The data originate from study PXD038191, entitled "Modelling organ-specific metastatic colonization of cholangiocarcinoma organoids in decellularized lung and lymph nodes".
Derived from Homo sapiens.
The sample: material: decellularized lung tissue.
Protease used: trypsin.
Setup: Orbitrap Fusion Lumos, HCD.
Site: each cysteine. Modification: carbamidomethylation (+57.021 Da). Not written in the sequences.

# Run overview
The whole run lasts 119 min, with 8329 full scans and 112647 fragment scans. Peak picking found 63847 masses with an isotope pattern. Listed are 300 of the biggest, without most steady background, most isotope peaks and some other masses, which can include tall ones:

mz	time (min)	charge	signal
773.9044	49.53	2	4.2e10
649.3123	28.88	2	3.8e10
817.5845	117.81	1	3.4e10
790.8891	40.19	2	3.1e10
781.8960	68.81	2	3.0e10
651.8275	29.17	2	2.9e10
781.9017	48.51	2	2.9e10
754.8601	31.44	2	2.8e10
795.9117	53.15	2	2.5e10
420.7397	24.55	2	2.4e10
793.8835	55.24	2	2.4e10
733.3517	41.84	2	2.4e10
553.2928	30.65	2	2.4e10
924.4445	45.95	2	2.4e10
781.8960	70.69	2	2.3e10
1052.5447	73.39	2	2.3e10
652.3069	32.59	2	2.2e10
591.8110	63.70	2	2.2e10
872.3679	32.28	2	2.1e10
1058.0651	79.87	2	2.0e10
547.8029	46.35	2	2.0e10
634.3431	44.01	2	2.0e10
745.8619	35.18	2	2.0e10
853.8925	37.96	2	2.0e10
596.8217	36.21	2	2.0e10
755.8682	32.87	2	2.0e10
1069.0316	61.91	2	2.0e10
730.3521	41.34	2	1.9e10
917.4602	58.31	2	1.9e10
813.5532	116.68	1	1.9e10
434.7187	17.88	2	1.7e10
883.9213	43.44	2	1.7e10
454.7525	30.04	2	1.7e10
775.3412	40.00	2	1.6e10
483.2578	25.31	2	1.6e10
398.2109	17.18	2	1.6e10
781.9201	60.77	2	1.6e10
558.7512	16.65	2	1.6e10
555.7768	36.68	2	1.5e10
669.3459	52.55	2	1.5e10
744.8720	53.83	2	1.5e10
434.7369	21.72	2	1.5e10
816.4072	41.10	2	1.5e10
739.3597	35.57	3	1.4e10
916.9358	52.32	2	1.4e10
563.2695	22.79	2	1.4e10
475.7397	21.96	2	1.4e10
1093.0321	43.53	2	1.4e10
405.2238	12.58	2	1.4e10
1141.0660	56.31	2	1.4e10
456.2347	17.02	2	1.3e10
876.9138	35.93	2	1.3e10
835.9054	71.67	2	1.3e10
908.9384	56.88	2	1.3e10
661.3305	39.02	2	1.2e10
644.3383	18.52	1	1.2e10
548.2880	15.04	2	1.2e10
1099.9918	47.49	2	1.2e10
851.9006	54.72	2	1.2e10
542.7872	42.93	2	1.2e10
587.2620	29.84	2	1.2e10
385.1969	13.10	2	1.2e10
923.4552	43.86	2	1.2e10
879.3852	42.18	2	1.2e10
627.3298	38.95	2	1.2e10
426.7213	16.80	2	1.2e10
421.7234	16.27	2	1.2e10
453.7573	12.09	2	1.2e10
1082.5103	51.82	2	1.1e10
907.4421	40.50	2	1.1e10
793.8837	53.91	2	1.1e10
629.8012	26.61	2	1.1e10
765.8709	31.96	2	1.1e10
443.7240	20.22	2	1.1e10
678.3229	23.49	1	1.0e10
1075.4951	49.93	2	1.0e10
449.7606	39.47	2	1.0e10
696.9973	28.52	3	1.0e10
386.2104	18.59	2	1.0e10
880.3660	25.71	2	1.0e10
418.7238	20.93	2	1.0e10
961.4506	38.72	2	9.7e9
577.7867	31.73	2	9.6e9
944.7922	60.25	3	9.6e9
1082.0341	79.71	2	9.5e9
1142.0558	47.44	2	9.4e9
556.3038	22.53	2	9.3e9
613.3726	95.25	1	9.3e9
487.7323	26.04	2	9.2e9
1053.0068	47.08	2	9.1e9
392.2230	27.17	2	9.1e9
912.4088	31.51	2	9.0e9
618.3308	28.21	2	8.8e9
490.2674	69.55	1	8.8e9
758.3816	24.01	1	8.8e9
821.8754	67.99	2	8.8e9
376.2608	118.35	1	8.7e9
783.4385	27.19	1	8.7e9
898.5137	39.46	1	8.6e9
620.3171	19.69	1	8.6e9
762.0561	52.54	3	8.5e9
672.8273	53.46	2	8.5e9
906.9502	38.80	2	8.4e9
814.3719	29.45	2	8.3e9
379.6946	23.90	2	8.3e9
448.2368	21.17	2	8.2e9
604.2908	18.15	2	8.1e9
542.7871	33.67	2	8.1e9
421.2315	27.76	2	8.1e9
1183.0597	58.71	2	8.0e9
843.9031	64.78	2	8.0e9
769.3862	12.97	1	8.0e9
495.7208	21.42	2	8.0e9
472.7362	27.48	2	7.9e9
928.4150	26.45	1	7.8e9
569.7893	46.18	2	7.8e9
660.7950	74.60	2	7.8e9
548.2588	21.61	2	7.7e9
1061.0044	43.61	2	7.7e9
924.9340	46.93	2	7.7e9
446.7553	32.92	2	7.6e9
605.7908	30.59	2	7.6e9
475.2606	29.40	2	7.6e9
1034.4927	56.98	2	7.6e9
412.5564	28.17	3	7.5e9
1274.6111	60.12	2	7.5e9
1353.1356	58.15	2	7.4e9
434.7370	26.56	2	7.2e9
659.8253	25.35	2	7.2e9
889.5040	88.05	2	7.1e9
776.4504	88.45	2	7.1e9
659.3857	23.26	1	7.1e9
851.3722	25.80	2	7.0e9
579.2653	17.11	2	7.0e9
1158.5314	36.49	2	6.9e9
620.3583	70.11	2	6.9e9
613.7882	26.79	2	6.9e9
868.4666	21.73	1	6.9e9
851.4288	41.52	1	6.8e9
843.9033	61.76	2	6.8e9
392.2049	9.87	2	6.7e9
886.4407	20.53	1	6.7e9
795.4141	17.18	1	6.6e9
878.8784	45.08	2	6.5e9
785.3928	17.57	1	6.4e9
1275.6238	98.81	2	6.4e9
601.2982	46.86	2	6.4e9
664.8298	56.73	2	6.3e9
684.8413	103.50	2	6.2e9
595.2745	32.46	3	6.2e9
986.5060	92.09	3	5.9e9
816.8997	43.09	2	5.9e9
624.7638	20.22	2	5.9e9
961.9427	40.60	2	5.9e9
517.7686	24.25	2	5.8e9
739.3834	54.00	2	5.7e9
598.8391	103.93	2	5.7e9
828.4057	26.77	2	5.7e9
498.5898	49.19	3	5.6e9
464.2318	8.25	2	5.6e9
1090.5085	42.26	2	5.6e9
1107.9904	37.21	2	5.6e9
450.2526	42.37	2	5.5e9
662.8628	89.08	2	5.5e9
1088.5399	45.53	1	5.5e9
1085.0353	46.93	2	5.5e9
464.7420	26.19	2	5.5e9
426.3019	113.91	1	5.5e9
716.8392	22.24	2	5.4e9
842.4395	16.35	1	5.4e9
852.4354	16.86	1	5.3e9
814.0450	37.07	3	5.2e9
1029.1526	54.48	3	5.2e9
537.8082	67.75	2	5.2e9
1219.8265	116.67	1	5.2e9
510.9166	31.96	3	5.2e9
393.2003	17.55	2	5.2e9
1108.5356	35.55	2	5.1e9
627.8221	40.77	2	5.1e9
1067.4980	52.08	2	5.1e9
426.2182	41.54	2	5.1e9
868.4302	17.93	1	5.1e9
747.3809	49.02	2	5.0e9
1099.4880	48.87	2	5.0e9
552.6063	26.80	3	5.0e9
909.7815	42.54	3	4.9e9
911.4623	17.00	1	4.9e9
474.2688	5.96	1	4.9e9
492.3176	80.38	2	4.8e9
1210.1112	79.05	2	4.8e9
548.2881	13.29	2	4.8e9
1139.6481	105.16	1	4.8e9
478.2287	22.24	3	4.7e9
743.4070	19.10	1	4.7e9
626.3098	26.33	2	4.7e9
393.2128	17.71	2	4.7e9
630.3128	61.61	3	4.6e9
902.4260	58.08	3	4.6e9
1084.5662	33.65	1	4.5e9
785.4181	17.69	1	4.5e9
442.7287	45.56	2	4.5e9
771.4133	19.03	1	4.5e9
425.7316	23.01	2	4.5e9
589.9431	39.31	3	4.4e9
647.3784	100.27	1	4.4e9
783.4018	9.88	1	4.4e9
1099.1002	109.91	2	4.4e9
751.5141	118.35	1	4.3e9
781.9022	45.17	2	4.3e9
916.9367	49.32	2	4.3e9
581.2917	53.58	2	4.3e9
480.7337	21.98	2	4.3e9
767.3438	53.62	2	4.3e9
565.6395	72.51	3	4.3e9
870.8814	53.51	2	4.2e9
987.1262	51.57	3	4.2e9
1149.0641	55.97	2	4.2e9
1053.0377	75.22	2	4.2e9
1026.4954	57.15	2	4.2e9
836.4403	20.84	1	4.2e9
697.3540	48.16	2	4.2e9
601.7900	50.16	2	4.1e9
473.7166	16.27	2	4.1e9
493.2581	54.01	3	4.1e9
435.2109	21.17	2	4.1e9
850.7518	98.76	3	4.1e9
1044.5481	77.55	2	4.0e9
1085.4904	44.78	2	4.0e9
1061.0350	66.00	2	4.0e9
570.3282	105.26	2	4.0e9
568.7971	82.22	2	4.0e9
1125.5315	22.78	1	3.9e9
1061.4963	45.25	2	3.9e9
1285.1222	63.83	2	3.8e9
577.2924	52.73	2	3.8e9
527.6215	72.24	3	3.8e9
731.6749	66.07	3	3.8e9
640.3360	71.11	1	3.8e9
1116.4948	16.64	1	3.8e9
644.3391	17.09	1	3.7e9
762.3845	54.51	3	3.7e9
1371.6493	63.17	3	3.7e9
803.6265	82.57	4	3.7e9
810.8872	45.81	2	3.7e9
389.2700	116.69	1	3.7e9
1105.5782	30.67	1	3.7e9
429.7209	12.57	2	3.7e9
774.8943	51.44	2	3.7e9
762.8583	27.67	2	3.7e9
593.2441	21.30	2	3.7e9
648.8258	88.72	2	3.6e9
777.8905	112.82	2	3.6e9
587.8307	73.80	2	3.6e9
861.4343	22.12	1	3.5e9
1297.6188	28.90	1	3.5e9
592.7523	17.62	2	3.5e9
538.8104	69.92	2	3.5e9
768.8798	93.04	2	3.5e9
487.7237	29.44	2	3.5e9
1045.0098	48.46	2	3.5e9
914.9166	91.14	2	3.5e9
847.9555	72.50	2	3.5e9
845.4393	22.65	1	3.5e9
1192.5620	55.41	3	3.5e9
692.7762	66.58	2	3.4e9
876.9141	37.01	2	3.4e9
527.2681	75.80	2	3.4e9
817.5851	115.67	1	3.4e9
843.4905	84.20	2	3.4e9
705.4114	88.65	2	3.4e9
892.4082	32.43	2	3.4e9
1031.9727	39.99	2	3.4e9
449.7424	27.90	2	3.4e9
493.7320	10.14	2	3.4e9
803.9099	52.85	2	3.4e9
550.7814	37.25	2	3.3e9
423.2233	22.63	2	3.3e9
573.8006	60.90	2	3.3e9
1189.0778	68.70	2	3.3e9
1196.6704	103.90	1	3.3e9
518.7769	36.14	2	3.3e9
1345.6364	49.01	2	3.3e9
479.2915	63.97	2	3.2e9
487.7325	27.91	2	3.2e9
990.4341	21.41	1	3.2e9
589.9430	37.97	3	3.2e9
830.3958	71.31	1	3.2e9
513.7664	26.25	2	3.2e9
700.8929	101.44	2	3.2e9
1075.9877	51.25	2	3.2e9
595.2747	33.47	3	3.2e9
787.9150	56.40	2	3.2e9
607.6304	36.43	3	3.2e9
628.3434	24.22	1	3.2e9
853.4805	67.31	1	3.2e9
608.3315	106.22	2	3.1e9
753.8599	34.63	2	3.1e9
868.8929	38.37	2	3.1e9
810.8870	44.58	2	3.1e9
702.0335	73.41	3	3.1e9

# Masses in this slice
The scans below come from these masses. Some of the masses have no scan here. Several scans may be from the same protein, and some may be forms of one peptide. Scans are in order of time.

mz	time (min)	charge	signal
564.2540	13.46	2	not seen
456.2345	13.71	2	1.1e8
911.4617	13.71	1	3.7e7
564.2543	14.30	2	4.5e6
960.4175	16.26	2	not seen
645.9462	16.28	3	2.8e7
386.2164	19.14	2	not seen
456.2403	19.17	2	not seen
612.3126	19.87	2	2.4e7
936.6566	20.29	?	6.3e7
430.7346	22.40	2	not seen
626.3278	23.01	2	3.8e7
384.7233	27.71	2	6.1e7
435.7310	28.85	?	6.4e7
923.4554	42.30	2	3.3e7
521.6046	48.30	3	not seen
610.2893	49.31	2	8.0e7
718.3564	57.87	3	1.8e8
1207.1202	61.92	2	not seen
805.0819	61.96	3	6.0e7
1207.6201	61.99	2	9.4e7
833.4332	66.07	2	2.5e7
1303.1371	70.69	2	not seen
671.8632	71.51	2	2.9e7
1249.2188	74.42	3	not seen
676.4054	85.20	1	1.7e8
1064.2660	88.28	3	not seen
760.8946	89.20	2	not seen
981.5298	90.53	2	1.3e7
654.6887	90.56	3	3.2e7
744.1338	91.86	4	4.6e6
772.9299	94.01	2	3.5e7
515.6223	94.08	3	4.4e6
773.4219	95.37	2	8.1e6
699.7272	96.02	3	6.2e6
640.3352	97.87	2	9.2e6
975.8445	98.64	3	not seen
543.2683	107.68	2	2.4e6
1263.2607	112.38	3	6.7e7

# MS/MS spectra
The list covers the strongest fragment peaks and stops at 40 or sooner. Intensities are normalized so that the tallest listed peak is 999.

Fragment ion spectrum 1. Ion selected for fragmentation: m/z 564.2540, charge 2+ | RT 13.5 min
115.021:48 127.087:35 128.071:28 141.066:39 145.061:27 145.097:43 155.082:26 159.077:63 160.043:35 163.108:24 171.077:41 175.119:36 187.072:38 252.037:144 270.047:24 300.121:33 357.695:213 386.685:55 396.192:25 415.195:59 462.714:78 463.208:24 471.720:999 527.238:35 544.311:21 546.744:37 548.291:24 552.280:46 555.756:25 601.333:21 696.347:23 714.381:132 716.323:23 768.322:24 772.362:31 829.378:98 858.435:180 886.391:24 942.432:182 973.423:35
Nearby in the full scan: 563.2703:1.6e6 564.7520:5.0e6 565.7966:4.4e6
Peak identities: none
Rank 1: unidentified

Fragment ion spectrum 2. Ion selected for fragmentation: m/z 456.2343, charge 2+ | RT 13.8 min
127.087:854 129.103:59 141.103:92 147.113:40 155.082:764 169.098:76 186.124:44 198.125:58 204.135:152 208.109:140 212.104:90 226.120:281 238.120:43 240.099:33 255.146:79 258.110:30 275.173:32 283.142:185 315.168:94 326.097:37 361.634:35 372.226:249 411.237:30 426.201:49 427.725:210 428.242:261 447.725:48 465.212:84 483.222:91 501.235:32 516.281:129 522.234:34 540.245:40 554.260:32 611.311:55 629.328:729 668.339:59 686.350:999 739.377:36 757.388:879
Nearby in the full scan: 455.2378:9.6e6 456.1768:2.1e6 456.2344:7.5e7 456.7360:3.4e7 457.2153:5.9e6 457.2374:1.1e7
Peak identities: 147.113 y1; 204.135 y2; 275.173 y3; 372.226 y4; 516.281 y6; 629.328 y7; 315.168 y7 2+; 686.350 y8; 757.388 y9; 427.725 y10 2+; 155.082 b2; 226.120 b3; 283.142 b4; 483.222 b6; 540.245 b7; 129.103 y1-H2O; 186.124 y2-H2O; 668.339 y8-H2O; 739.377 y9-H2O; 208.109 b3-H2O; 465.212 b6-H2O; 522.234 b7-H2O; 127.087 a2; 198.125 a3; 255.146 a4; 447.725 prec-NH3 2+; 141.103 internal PA-CO; 169.098 internal PA; 240.099 internal GP[+15.9949]S-H2O; 258.110 internal GP[+15.9949]S; 426.201 internal PAGP[+15.9949]S
Rank 1: GPAGP[+15.9949]SGPAGK, fairly confident

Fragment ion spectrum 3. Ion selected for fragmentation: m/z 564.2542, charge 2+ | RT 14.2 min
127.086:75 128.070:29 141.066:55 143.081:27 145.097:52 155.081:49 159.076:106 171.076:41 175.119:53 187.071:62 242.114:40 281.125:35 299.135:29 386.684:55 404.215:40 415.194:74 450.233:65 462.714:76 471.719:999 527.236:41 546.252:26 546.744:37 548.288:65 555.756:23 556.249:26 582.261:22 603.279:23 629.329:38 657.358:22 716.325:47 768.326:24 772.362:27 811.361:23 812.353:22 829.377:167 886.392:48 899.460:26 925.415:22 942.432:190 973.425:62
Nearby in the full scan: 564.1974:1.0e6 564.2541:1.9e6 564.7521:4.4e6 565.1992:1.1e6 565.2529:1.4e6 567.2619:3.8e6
Peak identities: 546.252 y5; 603.279 y6; 716.325 y7; 829.377 y8; 415.194 y8 2+; 886.392 y9; 973.425 y10; 155.081 b2; 242.114 b3; 299.135 b4; 582.261 b7; 811.361 y8-H2O; 812.353 y8-NH3; 527.236 y11-NH3 2+; 281.125 b4-H2O; 127.086 a2
Rank 1: GPSGP[+15.9949]P[+15.9949]GP[+15.9949]DGNK, leaning

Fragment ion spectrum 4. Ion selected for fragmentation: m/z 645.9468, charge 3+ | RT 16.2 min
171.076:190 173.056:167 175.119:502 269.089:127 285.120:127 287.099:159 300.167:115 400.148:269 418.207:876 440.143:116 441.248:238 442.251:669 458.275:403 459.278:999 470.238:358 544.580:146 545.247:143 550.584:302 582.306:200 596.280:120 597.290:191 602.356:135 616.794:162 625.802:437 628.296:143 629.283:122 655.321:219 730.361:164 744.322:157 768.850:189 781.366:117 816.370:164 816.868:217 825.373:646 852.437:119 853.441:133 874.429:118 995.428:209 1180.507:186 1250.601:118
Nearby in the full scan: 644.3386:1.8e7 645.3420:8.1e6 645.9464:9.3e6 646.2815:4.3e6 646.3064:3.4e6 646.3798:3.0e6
Peak identities: 300.167 y2; 470.238 y4; 655.321 y6; 597.290 y11 2+; 1250.601 y12; 625.802 y12 2+; 768.850 y15 2+; 825.373 y16 2+; 550.584 y16 3+; 173.056 b2; 287.099 b3; 400.148 b4; 616.794 y12-H2O 2+; 816.370 y16-H2O 2+; 816.868 y16-NH3 2+; 269.089 b3-H2O; 440.143 b5-NH3; 285.120 internal GNP[+15.9949]; 596.280 internal PP[+15.9949]GRDG
Rank 1: DGNP[+15.9949]GNDGPP[+15.9949]GRDGQP[+15.9949]GH[+15.9949]K, doubtful

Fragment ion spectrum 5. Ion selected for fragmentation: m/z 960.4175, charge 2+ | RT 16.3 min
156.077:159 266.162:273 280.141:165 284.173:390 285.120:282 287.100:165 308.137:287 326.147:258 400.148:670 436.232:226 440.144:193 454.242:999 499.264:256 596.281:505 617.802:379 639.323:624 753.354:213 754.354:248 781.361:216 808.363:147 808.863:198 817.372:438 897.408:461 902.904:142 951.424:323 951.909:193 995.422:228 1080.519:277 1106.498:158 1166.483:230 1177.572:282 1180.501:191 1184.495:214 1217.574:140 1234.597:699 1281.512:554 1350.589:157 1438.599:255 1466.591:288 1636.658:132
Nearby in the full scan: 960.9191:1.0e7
Peak identities: 284.173 y2; 454.242 y4; 639.323 y6; 754.354 y7; 1080.519 y10; 1177.572 y11; 1234.597 y12; 617.802 y12 2+; 817.372 y16 2+; 902.904 y18 2+; 287.100 b3; 400.148 b4; 1166.483 b12; 1281.512 b13; 1466.591 b15; 1636.658 b17; 266.162 y2-H2O; 436.232 y4-H2O; 1217.574 y12-NH3; 808.363 y16-H2O 2+; 808.863 y16-NH3 2+; 440.144 b5-NH3; 1438.599 a15; 951.909 prec-NH3 2+; 285.120 internal GNP[+15.9949]; 308.137 internal P[+15.9949]GH; 596.281 internal PP[+15.9949]GRDG
Rank 1: DGNP[+15.9949]GNDGPP[+15.9949]GRDGQP[+15.9949]GHK, leaning

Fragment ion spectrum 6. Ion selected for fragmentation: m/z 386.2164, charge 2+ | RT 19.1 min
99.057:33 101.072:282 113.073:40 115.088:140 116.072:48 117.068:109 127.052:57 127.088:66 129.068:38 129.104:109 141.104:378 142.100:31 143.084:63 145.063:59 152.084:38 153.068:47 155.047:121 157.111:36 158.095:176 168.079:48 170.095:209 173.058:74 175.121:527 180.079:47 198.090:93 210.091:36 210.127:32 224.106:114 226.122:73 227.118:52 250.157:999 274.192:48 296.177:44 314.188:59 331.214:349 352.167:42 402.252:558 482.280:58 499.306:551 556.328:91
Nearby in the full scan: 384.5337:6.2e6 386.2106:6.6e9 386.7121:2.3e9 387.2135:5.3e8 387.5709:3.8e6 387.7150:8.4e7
Peak identities: 175.121 y1; 331.214 y2; 402.252 y3; 499.306 y4; 250.157 y4 2+; 556.328 y5; 158.095 y1-NH3; 314.188 y2-NH3; 482.280 y4-NH3; 198.090 b3-H2O; 352.167 b5-H2O
Rank 1: ASGGPARR, leaning

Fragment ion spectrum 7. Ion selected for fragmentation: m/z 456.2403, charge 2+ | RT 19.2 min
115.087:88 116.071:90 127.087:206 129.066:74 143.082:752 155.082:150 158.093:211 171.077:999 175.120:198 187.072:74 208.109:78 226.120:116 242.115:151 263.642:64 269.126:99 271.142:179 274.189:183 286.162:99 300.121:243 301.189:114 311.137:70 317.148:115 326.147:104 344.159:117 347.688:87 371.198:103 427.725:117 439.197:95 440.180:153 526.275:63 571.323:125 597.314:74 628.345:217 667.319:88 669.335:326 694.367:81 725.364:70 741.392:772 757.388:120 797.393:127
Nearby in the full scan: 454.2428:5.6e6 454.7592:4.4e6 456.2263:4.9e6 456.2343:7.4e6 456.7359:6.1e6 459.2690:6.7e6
Peak identities: none
Rank 1: no peptide assigned

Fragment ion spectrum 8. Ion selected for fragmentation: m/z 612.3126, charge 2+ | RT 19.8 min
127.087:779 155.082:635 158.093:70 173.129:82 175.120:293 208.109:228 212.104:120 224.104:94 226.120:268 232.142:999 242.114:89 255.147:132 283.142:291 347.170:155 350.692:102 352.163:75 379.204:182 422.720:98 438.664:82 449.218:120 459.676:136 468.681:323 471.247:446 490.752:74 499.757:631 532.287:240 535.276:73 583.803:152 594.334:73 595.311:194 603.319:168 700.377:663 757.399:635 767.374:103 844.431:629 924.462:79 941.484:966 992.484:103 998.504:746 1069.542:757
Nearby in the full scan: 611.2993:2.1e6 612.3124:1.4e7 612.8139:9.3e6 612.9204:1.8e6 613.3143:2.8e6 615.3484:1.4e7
Compared with scan 2, the neutral mass is about 312.16 Da heavier. Shared peaks include scan 2's b2, b3 and b4. Shifted by that mass, divided by the ion's charge: scan 2's y7 to 941.484 (y10 here), y7 2+ to 471.247 (y10 2+ here), y8 to 998.504 (y11 here), y9 to 1069.542 (y12 here), y10 2+ to 583.803 (y13 2+ here).
Peak identities: 175.120 y1; 232.142 y2; 347.170 y3; 532.287 y5; 603.319 y6; 700.377 y7; 350.692 y7 2+; 757.399 y8; 379.204 y8 2+; 844.431 y9; 422.720 y9 2+; 941.484 y10; 471.247 y10 2+; 998.504 y11; 499.757 y11 2+; 1069.542 y12; 535.276 y12 2+; 583.803 y13 2+; 155.082 b2; 226.120 b3; 283.142 b4; 992.484 b12; 158.093 y1-NH3; 924.462 y10-NH3; 490.752 y11-H2O 2+; 208.109 b3-H2O; 449.218 b6-H2O; 127.087 a2; 255.147 a4; 224.104 internal GPS-H2O; 242.114 internal GPS
Rank 1: GPAGPSGPAGKDGR, confident

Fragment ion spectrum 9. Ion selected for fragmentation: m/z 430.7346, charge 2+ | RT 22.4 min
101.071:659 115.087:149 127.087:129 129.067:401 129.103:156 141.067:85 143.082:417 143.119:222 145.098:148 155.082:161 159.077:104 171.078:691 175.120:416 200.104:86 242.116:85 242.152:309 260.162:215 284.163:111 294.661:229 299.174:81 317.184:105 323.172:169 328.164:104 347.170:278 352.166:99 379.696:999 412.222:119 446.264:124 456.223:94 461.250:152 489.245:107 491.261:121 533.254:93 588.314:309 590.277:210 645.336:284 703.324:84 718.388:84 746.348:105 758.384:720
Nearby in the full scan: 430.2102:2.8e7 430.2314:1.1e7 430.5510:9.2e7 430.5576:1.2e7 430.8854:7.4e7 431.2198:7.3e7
Peak identities: 175.120 y1; 461.250 y5; 718.388 y8; 143.082 b2; 200.104 b3; 115.087 a2
Rank 1: AAGSLGTAGR, fairly confident

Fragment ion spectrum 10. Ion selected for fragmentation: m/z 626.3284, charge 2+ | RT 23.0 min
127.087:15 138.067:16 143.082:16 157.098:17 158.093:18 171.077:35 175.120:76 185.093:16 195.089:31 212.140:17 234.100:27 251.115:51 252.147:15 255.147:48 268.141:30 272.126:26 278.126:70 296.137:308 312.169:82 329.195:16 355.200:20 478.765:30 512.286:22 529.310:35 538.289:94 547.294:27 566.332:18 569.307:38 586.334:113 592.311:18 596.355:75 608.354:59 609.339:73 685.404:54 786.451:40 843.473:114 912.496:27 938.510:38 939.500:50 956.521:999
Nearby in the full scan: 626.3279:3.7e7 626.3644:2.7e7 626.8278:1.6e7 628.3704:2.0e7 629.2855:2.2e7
Peak identities: 175.120 y1; 529.310 y5; 586.334 y6; 685.404 y7; 786.451 y8; 843.473 y9; 956.521 y10; 478.765 y10 2+; 547.294 y11 2+; 296.137 b3; 158.093 y1-NH3; 512.286 y5-NH3; 569.307 y6-NH3; 938.510 y10-H2O; 939.500 y10-NH3; 538.289 y11-H2O 2+; 278.126 b3-H2O; 268.141 a3; 143.082 internal P[+15.9949]G-CO; 157.098 internal VG; 171.077 internal P[+15.9949]G; 185.093 internal P[+15.9949]A; 195.089 internal GH; 251.115 internal HP[+15.9949]; 272.126 internal P[+15.9949]GT; 355.200 internal P[+15.9949]AGI
Rank 1: TGHP[+15.9949]GTVGP[+15.9949]AGIR, leaning

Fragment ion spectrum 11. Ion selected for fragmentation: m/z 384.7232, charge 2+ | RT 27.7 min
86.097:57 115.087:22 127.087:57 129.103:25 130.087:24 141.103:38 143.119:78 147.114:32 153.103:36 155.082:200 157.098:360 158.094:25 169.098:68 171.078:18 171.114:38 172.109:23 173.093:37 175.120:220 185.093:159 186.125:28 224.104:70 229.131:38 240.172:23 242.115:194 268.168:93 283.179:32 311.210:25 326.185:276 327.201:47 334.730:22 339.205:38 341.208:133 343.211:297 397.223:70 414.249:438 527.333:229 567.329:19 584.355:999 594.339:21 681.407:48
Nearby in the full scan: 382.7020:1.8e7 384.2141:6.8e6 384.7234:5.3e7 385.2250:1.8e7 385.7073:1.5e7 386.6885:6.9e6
Peak identities: 175.120 y1; 343.211 y3; 414.249 y4; 527.333 y5; 584.355 y6; 681.407 y7; 341.208 y7 2+; 185.093 b2; 242.115 b3; 158.094 y1-NH3; 229.131 y2-NH3; 326.185 y3-NH3; 397.223 y4-NH3; 567.329 y6-NH3; 224.104 b3-H2O; 157.098 a2; 127.087 internal PG-CO; 141.103 internal AP-CO; 143.119 internal GL-CO; 155.082 internal PG; 169.098 internal AP; 171.114 internal GL; 268.168 internal PGL; 339.205 internal PGLA; 86.097 imm(L/I)
Rank 1: SPGLAPAR, confident

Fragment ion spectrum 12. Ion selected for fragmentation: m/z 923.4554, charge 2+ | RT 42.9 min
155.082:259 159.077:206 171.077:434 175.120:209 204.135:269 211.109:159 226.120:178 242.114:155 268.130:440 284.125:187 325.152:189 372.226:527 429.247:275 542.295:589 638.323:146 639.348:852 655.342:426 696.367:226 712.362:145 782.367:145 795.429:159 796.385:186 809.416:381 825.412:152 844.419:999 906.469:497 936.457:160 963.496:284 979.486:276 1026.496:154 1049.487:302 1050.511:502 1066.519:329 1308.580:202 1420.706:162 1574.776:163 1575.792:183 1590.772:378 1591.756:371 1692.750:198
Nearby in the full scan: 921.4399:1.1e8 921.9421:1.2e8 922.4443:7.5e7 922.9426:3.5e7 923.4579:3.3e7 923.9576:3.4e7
Peak identities: 204.135 y2; 372.226 y4; 429.247 y5; 542.295 y6; 639.348 y7; 696.367 y8; 809.416 y9; 906.469 y10; 963.496 y11; 1050.511 y12; 1420.706 y16; 1590.772 y18; 844.419 y19 2+; 159.077 b2; 796.385 b9; 155.082 internal GP; 171.077 internal P[+15.9949]G; 211.109 internal PP[+15.9949]; 226.120 internal GPA; 242.114 internal SGP; 268.130 internal GPP[+15.9949]; 284.125 internal P[+15.9949]GP[+15.9949]; 325.152 internal GPP[+15.9949]G
Rank 1: TGPP[+15.9949]GP[+15.9949]SGISGPP[+15.9949]GPP[+15.9949]GPAGK, tentative

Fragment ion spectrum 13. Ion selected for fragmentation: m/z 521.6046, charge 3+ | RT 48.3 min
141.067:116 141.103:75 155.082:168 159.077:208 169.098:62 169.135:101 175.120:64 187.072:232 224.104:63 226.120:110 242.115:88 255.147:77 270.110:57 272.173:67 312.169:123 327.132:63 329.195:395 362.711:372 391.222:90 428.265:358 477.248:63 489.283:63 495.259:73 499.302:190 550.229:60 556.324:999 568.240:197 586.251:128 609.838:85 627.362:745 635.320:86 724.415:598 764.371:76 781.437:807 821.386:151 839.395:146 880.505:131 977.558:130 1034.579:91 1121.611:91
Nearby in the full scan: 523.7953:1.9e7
Peak identities: 175.120 y1; 272.173 y2; 329.195 y3; 428.265 y4; 499.302 y5; 556.324 y6; 627.362 y7; 724.415 y8; 362.711 y8 2+; 781.437 y9; 391.222 y9 2+; 880.505 y10; 977.558 y11; 489.283 y11 2+; 1034.579 y12; 1121.611 y13; 609.838 y14 2+; 187.072 b2; 586.251 b7; 839.395 b10; 255.147 y2-NH3; 312.169 y3-NH3; 270.110 b3-H2O; 327.132 b4-H2O; 568.240 b7-H2O; 821.386 b10-H2O; 159.077 a2; 141.103 internal PA-CO; 155.082 internal GP; 169.098 internal PA; 224.104 internal GPS-H2O; 226.120 internal GPA; 242.115 internal GPS; 495.259 internal PSGPVG
Rank 1: GETGPSGPVGPAGAVGPR, confident

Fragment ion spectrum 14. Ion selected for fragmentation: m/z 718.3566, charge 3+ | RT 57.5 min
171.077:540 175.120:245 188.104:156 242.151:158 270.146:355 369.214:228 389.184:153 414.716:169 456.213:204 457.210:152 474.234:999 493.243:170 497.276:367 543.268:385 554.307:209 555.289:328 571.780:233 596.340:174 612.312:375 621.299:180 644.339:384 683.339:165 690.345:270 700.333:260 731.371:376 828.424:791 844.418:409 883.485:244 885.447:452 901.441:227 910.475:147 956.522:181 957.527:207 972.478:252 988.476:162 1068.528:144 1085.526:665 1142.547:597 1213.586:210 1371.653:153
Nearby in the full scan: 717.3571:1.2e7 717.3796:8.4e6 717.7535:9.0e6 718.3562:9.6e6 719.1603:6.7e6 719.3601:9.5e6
Peak identities: 175.120 y1; 474.234 y4; 644.339 y6; 731.371 y7; 828.424 y8; 414.716 y8 2+; 885.447 y9; 972.478 y10; 1085.526 y11; 543.268 y11 2+; 1142.547 y12; 571.780 y12 2+; 1213.586 y13; 1371.653 y15; 456.213 b5; 683.339 b8; 1068.528 b13; 457.210 y4-NH3; 171.077 internal P[+15.9949]G; 270.146 internal P[+15.9949]GV; 369.214 internal P[+15.9949]GVV; 497.276 internal P[+15.9949]GVVGA
Rank 1: GEP[+15.9949]GVVGAVGTAGP[+15.9949]SGPSGLP[+15.9949]GER, leaning

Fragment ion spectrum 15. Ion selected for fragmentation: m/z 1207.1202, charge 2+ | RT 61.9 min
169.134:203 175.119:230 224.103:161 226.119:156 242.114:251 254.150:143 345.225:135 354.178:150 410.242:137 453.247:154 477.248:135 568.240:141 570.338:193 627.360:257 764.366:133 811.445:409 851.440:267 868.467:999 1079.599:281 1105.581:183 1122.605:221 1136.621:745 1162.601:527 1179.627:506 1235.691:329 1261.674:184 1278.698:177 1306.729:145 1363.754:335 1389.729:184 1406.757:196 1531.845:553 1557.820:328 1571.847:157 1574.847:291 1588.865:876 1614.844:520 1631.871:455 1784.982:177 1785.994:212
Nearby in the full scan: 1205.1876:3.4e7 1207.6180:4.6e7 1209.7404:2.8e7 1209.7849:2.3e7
Peak identities: 175.119 y1; 345.225 y3; 570.338 y5; 627.360 y6; 811.445 y8; 868.467 y9; 1122.605 y11; 1179.627 y12; 1278.698 y13; 1406.757 y15; 1574.847 y17; 1631.871 y18; 851.440 y9-NH3; 1105.581 y11-NH3; 1162.601 y12-NH3; 1261.674 y13-NH3; 1389.729 y15-NH3; 1557.820 y17-NH3; 1614.844 y18-NH3; 568.240 b7-H2O; 764.366 b9-H2O; 224.103 internal GPS-H2O; 226.119 internal PQ; 242.114 internal GPS; 254.150 internal GPV; 453.247 internal PAGAVG
Rank 1: GETGPSGPVGPAGAVGPR[+0.9840]GPSGPQGIR, tentative

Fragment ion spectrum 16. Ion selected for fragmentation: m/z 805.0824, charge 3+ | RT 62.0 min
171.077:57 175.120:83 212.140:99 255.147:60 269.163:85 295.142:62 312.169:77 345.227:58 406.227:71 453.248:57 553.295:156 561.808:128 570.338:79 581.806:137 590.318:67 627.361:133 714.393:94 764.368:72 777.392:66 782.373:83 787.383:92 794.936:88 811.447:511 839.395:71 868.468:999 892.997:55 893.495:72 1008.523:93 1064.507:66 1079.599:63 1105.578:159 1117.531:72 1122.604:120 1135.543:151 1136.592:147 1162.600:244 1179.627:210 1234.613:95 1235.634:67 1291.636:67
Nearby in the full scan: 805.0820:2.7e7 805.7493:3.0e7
Against scan 13, this peptide measures about 850.43 Da heavier. Recurring here: scan 13's b10 and y1. Moved by the same mass: scan 13's y2 to 1122.604 (y11 here), y3 to 1179.627 (y12 here).
Peak identities: 175.120 y1; 345.227 y3; 570.338 y5; 627.361 y6; 714.393 y7; 811.447 y8; 406.227 y8 2+; 868.468 y9; 1122.604 y11; 561.808 y11 2+; 1179.627 y12; 590.318 y12 2+; 782.373 b9; 839.395 b10; 1064.507 b13; 1135.543 b14; 1234.613 b15; 1291.636 b16; 1008.523 y10-NH3; 1105.578 y11-NH3; 553.295 y11-NH3 2+; 1162.600 y12-NH3; 581.806 y12-NH3 2+; 764.368 b9-H2O; 1117.531 b14-H2O; 255.147 internal PR[+0.9840]; 312.169 internal GPR[+0.9840]; 453.248 internal PAGAVG
Rank 1: GETGPSGPVGPAGAVGPR[+0.9840]GPSGPQGIR, fairly confident

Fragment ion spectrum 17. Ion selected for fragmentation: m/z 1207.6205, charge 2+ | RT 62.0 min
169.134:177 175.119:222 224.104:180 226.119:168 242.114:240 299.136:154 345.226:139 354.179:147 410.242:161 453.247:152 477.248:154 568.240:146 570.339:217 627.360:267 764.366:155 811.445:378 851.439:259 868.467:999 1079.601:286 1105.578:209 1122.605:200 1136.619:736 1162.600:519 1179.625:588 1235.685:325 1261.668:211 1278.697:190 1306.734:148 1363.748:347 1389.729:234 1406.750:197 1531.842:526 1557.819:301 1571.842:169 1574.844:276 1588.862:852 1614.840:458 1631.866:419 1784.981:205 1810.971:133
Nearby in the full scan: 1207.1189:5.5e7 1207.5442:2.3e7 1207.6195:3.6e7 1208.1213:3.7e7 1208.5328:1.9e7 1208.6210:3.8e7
Peak identities: 175.119 y1; 345.226 y3; 1122.605 y11; 1179.625 y12; 1278.697 y13; 1406.750 y15; 1574.844 y17; 1631.866 y18; 851.439 y9-H2O; 1105.578 y11-NH3; 1162.600 y12-NH3; 1261.668 y13-NH3; 1389.729 y15-NH3; 1557.819 y17-NH3; 1614.840 y18-NH3; 1810.971 y20-NH3; 568.240 b7-H2O; 764.366 b9-H2O; 224.104 internal GPS-H2O; 226.119 internal GPA; 242.114 internal GPS; 299.136 internal GPSG; 453.247 internal PAGAVG
Rank 1: GETGPSGPVGPAGAVGPRGPSGPQ[+0.9840]GIR at M+1, fairly confident

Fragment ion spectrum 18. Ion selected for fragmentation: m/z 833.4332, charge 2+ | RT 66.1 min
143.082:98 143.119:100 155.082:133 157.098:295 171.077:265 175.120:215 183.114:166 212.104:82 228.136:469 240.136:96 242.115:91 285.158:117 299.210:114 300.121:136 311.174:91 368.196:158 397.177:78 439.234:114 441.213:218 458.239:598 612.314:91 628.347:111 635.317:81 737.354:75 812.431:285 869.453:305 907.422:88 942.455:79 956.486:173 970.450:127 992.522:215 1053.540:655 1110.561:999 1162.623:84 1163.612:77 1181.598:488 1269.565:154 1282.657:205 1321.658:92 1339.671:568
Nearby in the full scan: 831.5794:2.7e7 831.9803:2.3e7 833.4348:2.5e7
Peak identities: 175.120 y1; 458.239 y4; 628.347 y6; 812.431 y8; 869.453 y9; 956.486 y10; 1053.540 y11; 1110.561 y12; 1181.598 y13; 1282.657 y14; 1339.671 y15; 157.098 b2; 228.136 b3; 441.213 y4-NH3; 1321.658 y15-H2O; 155.082 internal GP; 242.115 internal GPS; 285.158 internal GAVG
Rank 1: VGAVGTAGPSGPSGLPGER, confident

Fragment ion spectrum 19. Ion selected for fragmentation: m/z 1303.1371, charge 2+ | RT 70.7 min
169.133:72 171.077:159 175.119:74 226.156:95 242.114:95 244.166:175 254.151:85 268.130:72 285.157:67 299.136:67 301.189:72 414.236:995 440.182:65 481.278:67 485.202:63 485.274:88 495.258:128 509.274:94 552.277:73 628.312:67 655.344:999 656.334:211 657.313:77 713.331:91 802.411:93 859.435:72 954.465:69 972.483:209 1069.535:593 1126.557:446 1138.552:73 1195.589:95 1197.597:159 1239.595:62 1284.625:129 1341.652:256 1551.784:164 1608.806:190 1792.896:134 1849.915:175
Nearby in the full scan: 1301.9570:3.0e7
Peak identities: 244.166 y2; 301.189 y3; 414.236 y4; 485.274 y5; 655.344 y7; 802.411 y8; 859.435 y9; 972.483 y10; 1069.535 y11; 1126.557 y12; 1197.597 y13; 1284.625 y14; 1341.652 y15; 1551.784 y17; 1608.806 y18; 1792.896 y20; 1849.915 y21; 226.156 y2-H2O; 485.202 b6-H2O; 171.077 internal GP[+15.9949]; 242.114 internal GP[+15.9949]A; 254.151 internal VGP; 268.130 internal GPP[+15.9949]; 299.136 internal GP[+15.9949]AG; 495.258 internal PVGP[+15.9949]AG; 509.274 internal P[+15.9949]AGPIG
Rank 1: GSDGSVGPVGP[+15.9949]AGPIGSAGPP[+15.9949]GFP[+15.9949]GAP[+15.9949]GPK, leaning

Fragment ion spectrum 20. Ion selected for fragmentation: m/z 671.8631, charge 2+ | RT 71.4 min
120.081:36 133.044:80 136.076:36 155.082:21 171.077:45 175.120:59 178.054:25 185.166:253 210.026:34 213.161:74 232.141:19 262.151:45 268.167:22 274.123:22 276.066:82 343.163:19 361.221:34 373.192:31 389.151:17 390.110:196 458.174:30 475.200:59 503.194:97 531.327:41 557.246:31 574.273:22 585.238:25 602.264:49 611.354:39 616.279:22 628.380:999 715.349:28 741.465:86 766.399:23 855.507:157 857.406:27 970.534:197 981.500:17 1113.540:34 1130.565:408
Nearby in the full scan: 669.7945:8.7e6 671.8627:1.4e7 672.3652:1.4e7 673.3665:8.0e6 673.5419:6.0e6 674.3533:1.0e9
Peak identities: 175.120 y1; 262.151 y2; 361.221 y3; 531.327 y5; 628.380 y6; 741.465 y7; 855.507 y8; 970.534 y9; 1130.565 y10; 213.161 b2; 373.192 b3; 602.264 b5; 715.349 b6; 611.354 y6-NH3; 1113.540 y10-NH3; 585.238 b5-NH3; 185.166 a2; 155.082 internal PG; 268.167 internal IPG; 274.123 internal IC; 276.066 internal CD; 343.163 internal DNI; 389.151 internal ICD; 390.110 internal CDN; 503.194 internal ICDN; 133.044 imm(C(cam))
Rank 1: VICDNIPGLVSR, confident

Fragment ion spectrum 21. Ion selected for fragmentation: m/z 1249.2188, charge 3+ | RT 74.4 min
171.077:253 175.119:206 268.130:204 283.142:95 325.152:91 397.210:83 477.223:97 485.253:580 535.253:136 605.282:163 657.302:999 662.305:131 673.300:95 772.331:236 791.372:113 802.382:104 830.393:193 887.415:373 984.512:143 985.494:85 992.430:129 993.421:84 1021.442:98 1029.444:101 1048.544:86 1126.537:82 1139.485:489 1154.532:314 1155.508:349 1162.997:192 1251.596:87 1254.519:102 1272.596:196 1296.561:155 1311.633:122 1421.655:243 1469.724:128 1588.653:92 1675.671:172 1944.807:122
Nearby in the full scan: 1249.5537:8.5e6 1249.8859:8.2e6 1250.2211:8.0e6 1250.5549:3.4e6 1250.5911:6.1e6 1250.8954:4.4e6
Peak identities: 175.119 y1; 485.253 y3; 657.302 y5; 772.331 y6; 1139.485 y9; 1254.519 y10; 1588.653 y14; 1675.671 y15; 1944.807 y18; 1021.442 y19 2+; 1162.997 y22 2+; 1296.561 y25 2+; 283.142 b3; 477.223 b5; 605.282 b6; 662.305 b7; 830.393 b9; 887.415 b10; 1154.532 b13; 1251.596 b14; 1421.655 b16; 1126.537 a13; 171.077 internal P[+15.9949]G; 268.130 internal GPP[+15.9949]; 325.152 internal GPP[+15.9949]G; 535.253 internal PP[+15.9949]GPP[+15.9949]G
Rank 1: GPQGHQGPAGPP[+15.9949]GPP[+15.9949]GP[+15.9949]P[+15.9949]GPP[+15.9949]GVSGGGYDFGYDGDFYR, leaning

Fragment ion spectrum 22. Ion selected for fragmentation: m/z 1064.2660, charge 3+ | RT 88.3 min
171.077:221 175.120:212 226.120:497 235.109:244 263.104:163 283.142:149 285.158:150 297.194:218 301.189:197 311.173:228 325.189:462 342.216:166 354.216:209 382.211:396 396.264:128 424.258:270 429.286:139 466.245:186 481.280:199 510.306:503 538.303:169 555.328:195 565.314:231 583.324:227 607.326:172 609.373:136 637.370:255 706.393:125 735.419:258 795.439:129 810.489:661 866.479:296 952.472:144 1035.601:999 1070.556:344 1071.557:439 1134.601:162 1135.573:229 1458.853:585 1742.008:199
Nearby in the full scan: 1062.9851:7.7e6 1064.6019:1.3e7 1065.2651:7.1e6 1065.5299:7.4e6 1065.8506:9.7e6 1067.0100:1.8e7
Peak identities: 301.189 y3; 429.286 y4; 810.489 y9; 1035.601 y11; 1458.853 y16; 1742.008 y19; 583.324 b8; 466.245 b7-H2O; 565.314 b8-H2O; 555.328 a8; 226.120 internal PGA; 283.142 internal QPG; 285.158 internal GLGG; 311.173 internal GGVP; 325.189 internal VPQ; 382.211 internal PGAGV; 424.258 internal VVPQ; 481.280 internal PGVGGL; 510.306 internal PGAGVK
Rank 1: AGAGLGGVPGVGGLGVSAAPSVPGAVVPQPGAGVKPGK at M+1, tentative

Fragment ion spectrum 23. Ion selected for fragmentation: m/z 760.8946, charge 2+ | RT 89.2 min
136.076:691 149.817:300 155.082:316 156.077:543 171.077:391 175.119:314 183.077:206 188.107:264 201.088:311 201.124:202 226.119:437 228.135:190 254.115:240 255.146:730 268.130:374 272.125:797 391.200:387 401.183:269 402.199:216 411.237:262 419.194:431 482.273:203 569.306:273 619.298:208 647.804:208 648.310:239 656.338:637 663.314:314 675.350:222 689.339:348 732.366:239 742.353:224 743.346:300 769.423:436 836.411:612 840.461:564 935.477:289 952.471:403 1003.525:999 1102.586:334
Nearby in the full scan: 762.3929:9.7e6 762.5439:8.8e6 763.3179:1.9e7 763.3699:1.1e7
Peak identities: 156.077 y1; 255.146 y2; 411.237 y4; 482.273 y5; 569.306 y6; 656.338 y7; 769.423 y8; 840.461 y9; 1003.525 y10; 1102.586 y11; 201.088 b2; 272.125 b3; 419.194 b4; 183.077 b2-H2O; 254.115 b3-H2O; 401.183 b4-H2O; 663.314 b6-H2O; 391.200 a4; 201.124 internal IS; 228.135 internal AGV; 136.076 imm(Y)
Rank 1: EAAFVYAISSAGVVH, confident

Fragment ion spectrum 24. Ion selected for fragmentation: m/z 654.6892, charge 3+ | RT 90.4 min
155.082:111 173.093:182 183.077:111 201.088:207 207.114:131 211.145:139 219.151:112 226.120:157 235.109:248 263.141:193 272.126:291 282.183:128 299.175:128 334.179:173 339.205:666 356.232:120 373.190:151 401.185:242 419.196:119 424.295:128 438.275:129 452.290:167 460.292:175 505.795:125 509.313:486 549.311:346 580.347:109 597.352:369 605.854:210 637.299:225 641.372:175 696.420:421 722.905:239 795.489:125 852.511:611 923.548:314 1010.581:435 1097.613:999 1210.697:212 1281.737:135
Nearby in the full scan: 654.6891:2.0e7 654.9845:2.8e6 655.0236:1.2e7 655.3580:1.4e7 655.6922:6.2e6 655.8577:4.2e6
Compared with scan 23, this peptide measures about 441.27 Da heavier. Shared peaks include scan 23's b2, b3 and b4. Moved by the same mass: scan 23's y1 to 597.352 (y5 here), y2 to 696.420 (y6 here), y4 to 852.511 (y8 here), y5 to 923.548 (y9 here), y6 to 1010.581 (y10 here).
Peak identities: 460.292 y4; 597.352 y5; 696.420 y6; 795.489 y7; 852.511 y8; 923.548 y9; 1010.581 y10; 505.795 y10 2+; 1097.613 y11; 549.311 y11 2+; 1210.697 y12; 605.854 y12 2+; 1281.737 y13; 641.372 y13 2+; 722.905 y14 2+; 201.088 b2; 272.126 b3; 419.196 b4; 183.077 b2-H2O; 401.185 b4-H2O; 173.093 a2; 207.114 internal YA-CO; 235.109 internal YA; 263.141 internal VY; 334.179 internal VYA
Rank 1: EAAFVYAISSAGVVHAITR, confident

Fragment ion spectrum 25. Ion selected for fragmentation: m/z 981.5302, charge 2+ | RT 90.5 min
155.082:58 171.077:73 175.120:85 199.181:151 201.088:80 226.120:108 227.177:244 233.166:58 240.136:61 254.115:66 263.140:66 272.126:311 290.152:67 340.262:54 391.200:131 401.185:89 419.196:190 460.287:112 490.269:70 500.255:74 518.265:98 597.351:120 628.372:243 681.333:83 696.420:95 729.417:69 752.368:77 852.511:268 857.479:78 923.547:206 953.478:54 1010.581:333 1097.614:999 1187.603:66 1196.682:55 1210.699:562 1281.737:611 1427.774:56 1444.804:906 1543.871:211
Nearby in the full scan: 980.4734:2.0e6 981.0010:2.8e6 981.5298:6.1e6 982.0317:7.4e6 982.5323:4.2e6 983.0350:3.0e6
Same neutral mass as scan 24, in a different charge state and at about the same time. Shared peaks include scan 24's y5, y6, y8, y9, y10, y11, y12 and y13.
Peak identities: 175.120 y1; 460.287 y4; 597.351 y5; 696.420 y6; 852.511 y8; 923.547 y9; 1010.581 y10; 1097.614 y11; 1210.699 y12; 1281.737 y13; 1444.804 y14; 1543.871 y15; 201.088 b2; 272.126 b3; 419.196 b4; 518.265 b5; 681.333 b6; 752.368 b7; 1427.774 y14-NH3; 254.115 b3-H2O; 401.185 b4-H2O; 500.255 b5-H2O; 391.200 a4; 490.269 a5; 263.140 internal VY; 290.152 internal AAF
Rank 1: EAAFVYAISSAGVVHAITR, confident

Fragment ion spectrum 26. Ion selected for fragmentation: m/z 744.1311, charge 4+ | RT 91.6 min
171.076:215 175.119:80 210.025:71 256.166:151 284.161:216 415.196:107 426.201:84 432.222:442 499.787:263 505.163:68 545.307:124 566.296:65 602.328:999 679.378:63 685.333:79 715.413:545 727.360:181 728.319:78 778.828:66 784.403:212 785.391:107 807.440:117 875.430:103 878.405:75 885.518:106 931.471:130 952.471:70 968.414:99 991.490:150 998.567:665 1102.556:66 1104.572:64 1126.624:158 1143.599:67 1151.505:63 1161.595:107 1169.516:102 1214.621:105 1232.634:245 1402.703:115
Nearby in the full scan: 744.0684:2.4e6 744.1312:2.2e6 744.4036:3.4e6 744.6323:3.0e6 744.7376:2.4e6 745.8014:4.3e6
Peak identities: 175.119 y1; 432.222 y4; 545.307 y5; 602.328 y6; 715.413 y7; 885.518 y9; 998.567 y10; 499.787 y10 2+; 1126.624 y12; 171.076 b2; 1169.516 b14; 415.196 y4-NH3; 1151.505 b14-H2O; 284.161 internal P[+15.9949]GI; 566.296 internal P[+15.9949]GPQGL
Rank 1: GP[+15.9949]SGEAGTAGPP[+15.9949]GTP[+15.9949]GPQGLLGAP[+15.9949]GILGLP[+15.9949]GSR, doubtful or GPSGEAGTAGP[+15.9949]P[+15.9949]GTP[+15.9949]GPQGLLGAP[+15.9949]GILGLP[+15.9949]GSR, doubtful

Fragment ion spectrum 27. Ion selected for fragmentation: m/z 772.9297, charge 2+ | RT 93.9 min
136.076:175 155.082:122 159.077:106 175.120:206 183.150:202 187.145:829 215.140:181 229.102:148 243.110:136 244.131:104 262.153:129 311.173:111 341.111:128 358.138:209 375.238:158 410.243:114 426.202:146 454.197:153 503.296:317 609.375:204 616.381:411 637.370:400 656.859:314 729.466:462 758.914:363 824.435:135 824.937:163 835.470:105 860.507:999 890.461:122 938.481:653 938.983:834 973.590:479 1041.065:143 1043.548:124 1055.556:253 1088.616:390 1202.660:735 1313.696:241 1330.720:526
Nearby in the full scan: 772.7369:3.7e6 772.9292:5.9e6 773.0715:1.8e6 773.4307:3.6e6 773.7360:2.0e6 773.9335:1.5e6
Peak identities: 175.120 y1; 262.153 y2; 375.238 y3; 503.296 y4; 616.381 y5; 729.466 y6; 860.507 y7; 973.590 y8; 1088.616 y9; 1202.660 y10; 1330.720 y11; 215.140 b2; 1313.696 y11-NH3; 656.859 y11-H2O 2+; 187.145 a2; 243.110 internal QN; 358.138 internal QND
Rank 1: TIQNDIMLLQLSR, confident

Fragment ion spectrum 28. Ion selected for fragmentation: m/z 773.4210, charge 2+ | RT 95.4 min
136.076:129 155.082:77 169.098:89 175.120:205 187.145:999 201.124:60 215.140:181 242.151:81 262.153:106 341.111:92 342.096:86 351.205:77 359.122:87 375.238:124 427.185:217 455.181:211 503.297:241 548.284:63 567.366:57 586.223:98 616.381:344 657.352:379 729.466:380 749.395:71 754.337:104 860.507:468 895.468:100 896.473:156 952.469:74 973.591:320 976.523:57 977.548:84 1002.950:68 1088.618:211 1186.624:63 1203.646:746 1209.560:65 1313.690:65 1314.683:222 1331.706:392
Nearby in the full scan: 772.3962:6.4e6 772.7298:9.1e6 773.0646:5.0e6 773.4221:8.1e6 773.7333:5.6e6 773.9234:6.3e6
Compared with scan 27, the neutral mass is about 0.98 Da heavier. Shared peaks include scan 27's y2, y3, y4, y5, y6, y7, y8 and y9. Shifted by that mass: scan 27's y10 to 1203.646, y11 to 1331.706.
Peak identities: 175.120 y1; 262.153 y2; 375.238 y3; 503.297 y4; 616.381 y5; 729.466 y6; 860.507 y7; 973.591 y8; 1088.618 y9; 1203.646 y10; 1331.706 y11; 215.140 b2; 1186.624 y10-NH3; 1313.690 y11-H2O; 1314.683 y11-NH3; 657.352 y11-H2O 2+; 187.145 a2; 201.124 internal LS; 242.151 internal IQ; 359.122 internal QN[+0.9840]D
Rank 1: TIQN[+0.9840]DIMLLQLSR, confident

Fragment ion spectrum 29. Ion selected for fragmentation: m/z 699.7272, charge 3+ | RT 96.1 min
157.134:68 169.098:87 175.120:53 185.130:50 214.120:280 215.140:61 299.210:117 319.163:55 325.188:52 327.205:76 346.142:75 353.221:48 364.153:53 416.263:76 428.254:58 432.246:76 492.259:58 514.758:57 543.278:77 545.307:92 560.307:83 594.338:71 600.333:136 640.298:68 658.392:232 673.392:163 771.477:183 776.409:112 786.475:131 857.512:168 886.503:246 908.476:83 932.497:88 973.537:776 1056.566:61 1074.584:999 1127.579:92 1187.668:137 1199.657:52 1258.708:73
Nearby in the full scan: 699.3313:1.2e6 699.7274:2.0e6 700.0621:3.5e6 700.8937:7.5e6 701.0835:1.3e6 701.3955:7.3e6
Peak identities: 319.163 y3; 432.246 y4; 560.307 y5; 673.392 y6; 786.475 y7; 857.512 y8; 1199.657 y11; 600.333 y11 2+; 1127.579 b10; 543.278 y5-NH3
Rank 1: YKPVPALENDLALLQLDGK, fairly confident

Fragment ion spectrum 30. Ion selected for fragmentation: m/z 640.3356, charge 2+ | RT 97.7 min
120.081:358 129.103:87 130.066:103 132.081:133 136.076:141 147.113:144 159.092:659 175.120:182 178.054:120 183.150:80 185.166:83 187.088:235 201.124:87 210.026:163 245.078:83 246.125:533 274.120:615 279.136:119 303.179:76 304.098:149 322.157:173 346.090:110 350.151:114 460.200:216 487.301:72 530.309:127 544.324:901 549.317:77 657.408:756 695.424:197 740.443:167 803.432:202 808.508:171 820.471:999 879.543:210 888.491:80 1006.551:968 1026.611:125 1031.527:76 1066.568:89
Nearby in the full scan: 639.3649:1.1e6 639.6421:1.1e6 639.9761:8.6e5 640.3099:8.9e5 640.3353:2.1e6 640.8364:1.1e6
Peak identities: 175.120 y1; 303.179 y3; 487.301 y5; 544.324 y6; 657.408 y7; 820.471 y8; 1006.551 y9; 274.120 b2; 460.200 b3; 246.125 a2; 322.157 internal WY-CO; 350.151 internal WY; 136.076 imm(Y); 159.092 imm(W)
Rank 1: SWWYIGALGAR, confident

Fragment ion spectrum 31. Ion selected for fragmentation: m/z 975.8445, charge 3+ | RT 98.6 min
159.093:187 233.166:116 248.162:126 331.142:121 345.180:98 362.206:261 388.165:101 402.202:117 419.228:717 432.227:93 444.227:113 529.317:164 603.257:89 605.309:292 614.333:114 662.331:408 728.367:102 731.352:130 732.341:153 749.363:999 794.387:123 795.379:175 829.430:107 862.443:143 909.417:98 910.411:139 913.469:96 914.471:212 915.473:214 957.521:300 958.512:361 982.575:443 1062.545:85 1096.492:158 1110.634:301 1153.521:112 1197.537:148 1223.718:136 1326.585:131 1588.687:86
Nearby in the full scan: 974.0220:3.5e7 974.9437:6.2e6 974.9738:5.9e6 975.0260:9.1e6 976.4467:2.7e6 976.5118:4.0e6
Peak identities: 432.227 y4; 982.575 y10; 1110.634 y12; 1223.718 y13; 1153.521 b14
Rank 1: GPSGEAGTAGPP[+15.9949]GTPGPQGLLGAPGILGLP[+15.9949]GSR, doubtful or GPSGEAGTAGPP[+15.9949]GTPGPQGLLGAP[+15.9949]GILGLPGSR, doubtful

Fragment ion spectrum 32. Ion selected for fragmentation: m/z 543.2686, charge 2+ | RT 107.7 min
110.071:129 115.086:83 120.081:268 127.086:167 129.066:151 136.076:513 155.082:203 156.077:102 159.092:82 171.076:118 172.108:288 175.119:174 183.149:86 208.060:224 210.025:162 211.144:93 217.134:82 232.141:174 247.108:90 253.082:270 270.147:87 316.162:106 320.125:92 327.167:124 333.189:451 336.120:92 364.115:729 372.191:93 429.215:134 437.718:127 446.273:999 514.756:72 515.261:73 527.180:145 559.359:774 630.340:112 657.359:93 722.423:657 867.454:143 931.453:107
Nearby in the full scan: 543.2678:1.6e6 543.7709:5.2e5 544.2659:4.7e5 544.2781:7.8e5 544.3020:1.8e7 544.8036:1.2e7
Peak identities: 175.119 y1; 630.340 y6; 437.718 y8 2+; 931.453 y9; 514.756 y10 2+; 155.082 b2; 867.454 y9-CH4SO; 127.086 a2; 515.261 y10 2+ 13C
Rank 1: GPGPM[+15.9949]GLMGPR, leaning or GPGP[+15.9949]MGLMGPR, doubtful

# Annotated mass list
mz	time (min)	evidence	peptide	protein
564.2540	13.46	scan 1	unassigned	-
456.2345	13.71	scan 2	GPAGP[+15.9949]SGPAGK	COL1A2
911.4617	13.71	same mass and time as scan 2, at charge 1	GPAGP[+15.9949]SGPAGK	COL1A2
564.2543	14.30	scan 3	GPSGP[+15.9949]P[+15.9949]GP[+15.9949]DGNK (uncertain)	COL1A2, if the peptide is right
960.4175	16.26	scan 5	DGNP[+15.9949]GNDGPP[+15.9949]GRDGQP[+15.9949]GHK (uncertain)	COL1A2, if the peptide is right
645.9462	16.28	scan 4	DGNP[+15.9949]GNDGPP[+15.9949]GRDGQP[+15.9949]GH[+15.9949]K (only a guess)	COL1A2, if the peptide is right
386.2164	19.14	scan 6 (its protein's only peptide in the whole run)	ASGGPARR (uncertain)	PTCH1, if the peptide is right (rests on one peptide)
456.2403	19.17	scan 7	unassigned	-
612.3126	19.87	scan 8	GPAGPSGPAGKDGR	COL1A2
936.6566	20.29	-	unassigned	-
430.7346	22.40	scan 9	AAGSLGTAGR	WNT2B
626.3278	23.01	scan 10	TGHP[+15.9949]GTVGP[+15.9949]AGIR (uncertain)	COL1A2, if the peptide is right
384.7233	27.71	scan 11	SPGLAPAR	EGFL7
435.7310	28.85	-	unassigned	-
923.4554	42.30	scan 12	TGPP[+15.9949]GP[+15.9949]SGISGPP[+15.9949]GPP[+15.9949]GPAGK (uncertain)	COL1A2, if the peptide is right
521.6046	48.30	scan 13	GETGPSGPVGPAGAVGPR	COL1A2
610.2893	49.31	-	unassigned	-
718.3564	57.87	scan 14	GEP[+15.9949]GVVGAVGTAGP[+15.9949]SGPSGLP[+15.9949]GER (uncertain)	COL1A2, if the peptide is right
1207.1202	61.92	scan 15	GETGPSGPVGPAGAVGPR[+0.9840]GPSGPQGIR (only a guess)	COL1A2, if the peptide is right
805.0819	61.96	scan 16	GETGPSGPVGPAGAVGPR[+0.9840]GPSGPQGIR	COL1A2
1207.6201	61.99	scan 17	GETGPSGPVGPAGAVGPRGPSGPQ[+0.9840]GIR at M+1	COL1A2
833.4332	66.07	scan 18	VGAVGTAGPSGPSGLPGER	COL1A2
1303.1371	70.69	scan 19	GSDGSVGPVGP[+15.9949]AGPIGSAGPP[+15.9949]GFP[+15.9949]GAP[+15.9949]GPK (uncertain)	COL1A2, if the peptide is right
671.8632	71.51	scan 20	VICDNIPGLVSR	WNT2B
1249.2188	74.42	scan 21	GPQGHQGPAGPP[+15.9949]GPP[+15.9949]GP[+15.9949]P[+15.9949]GPP[+15.9949]GVSGGGYDFGYDGDFYR (uncertain)	COL1A2, if the peptide is right
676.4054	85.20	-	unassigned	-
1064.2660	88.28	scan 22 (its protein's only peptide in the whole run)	AGAGLGGVPGVGGLGVSAAPSVPGAVVPQPGAGVKPGK at M+1 (uncertain)	ELN, if the peptide is right (rests on one peptide)
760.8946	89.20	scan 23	EAAFVYAISSAGVVH	WNT2B
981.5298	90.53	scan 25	EAAFVYAISSAGVVHAITR	WNT2B
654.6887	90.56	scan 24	EAAFVYAISSAGVVHAITR	WNT2B
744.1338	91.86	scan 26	GP[+15.9949]SGEAGTAGPP[+15.9949]GTP[+15.9949]GPQGLLGAP[+15.9949]GILGLP[+15.9949]GSR (only a guess)	COL1A2, if the peptide is right
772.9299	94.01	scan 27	TIQNDIMLLQLSR	CTSG
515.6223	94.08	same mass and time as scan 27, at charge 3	TIQNDIMLLQLSR	CTSG
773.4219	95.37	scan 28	TIQN[+0.9840]DIMLLQLSR	CTSG
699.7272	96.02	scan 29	YKPVPALENDLALLQLDGK	GZMM
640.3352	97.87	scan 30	SWWYIGALGAR	WNT2B
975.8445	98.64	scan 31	GPSGEAGTAGPP[+15.9949]GTPGPQGLLGAPGILGLP[+15.9949]GSR (only a guess)	COL1A2, if the peptide is right
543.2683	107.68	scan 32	GPGPM[+15.9949]GLMGPR (uncertain)	COL1A2, if the peptide is right
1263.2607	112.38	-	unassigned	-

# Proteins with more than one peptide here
- Scans 2, 8, 13, 16, 17 and 18: 5 peptides of Collagen alpha-2(I) chain (COL1A2, P08123). These scans cover residues 627-645, 979-1005 and 1054-1067 of its 1366 residues. Scans 3, 4, 5, 10, 12, 14, 15, 19, 21, 26, 31 and 32 may belong here too.
- Scans 9, 20, 23, 24, 25 and 30: 5 peptides of Protein Wnt-2b (WNT2B, Q93097). These scans cover residues 59-81, 138-156 and 314-323 of its 391 residues.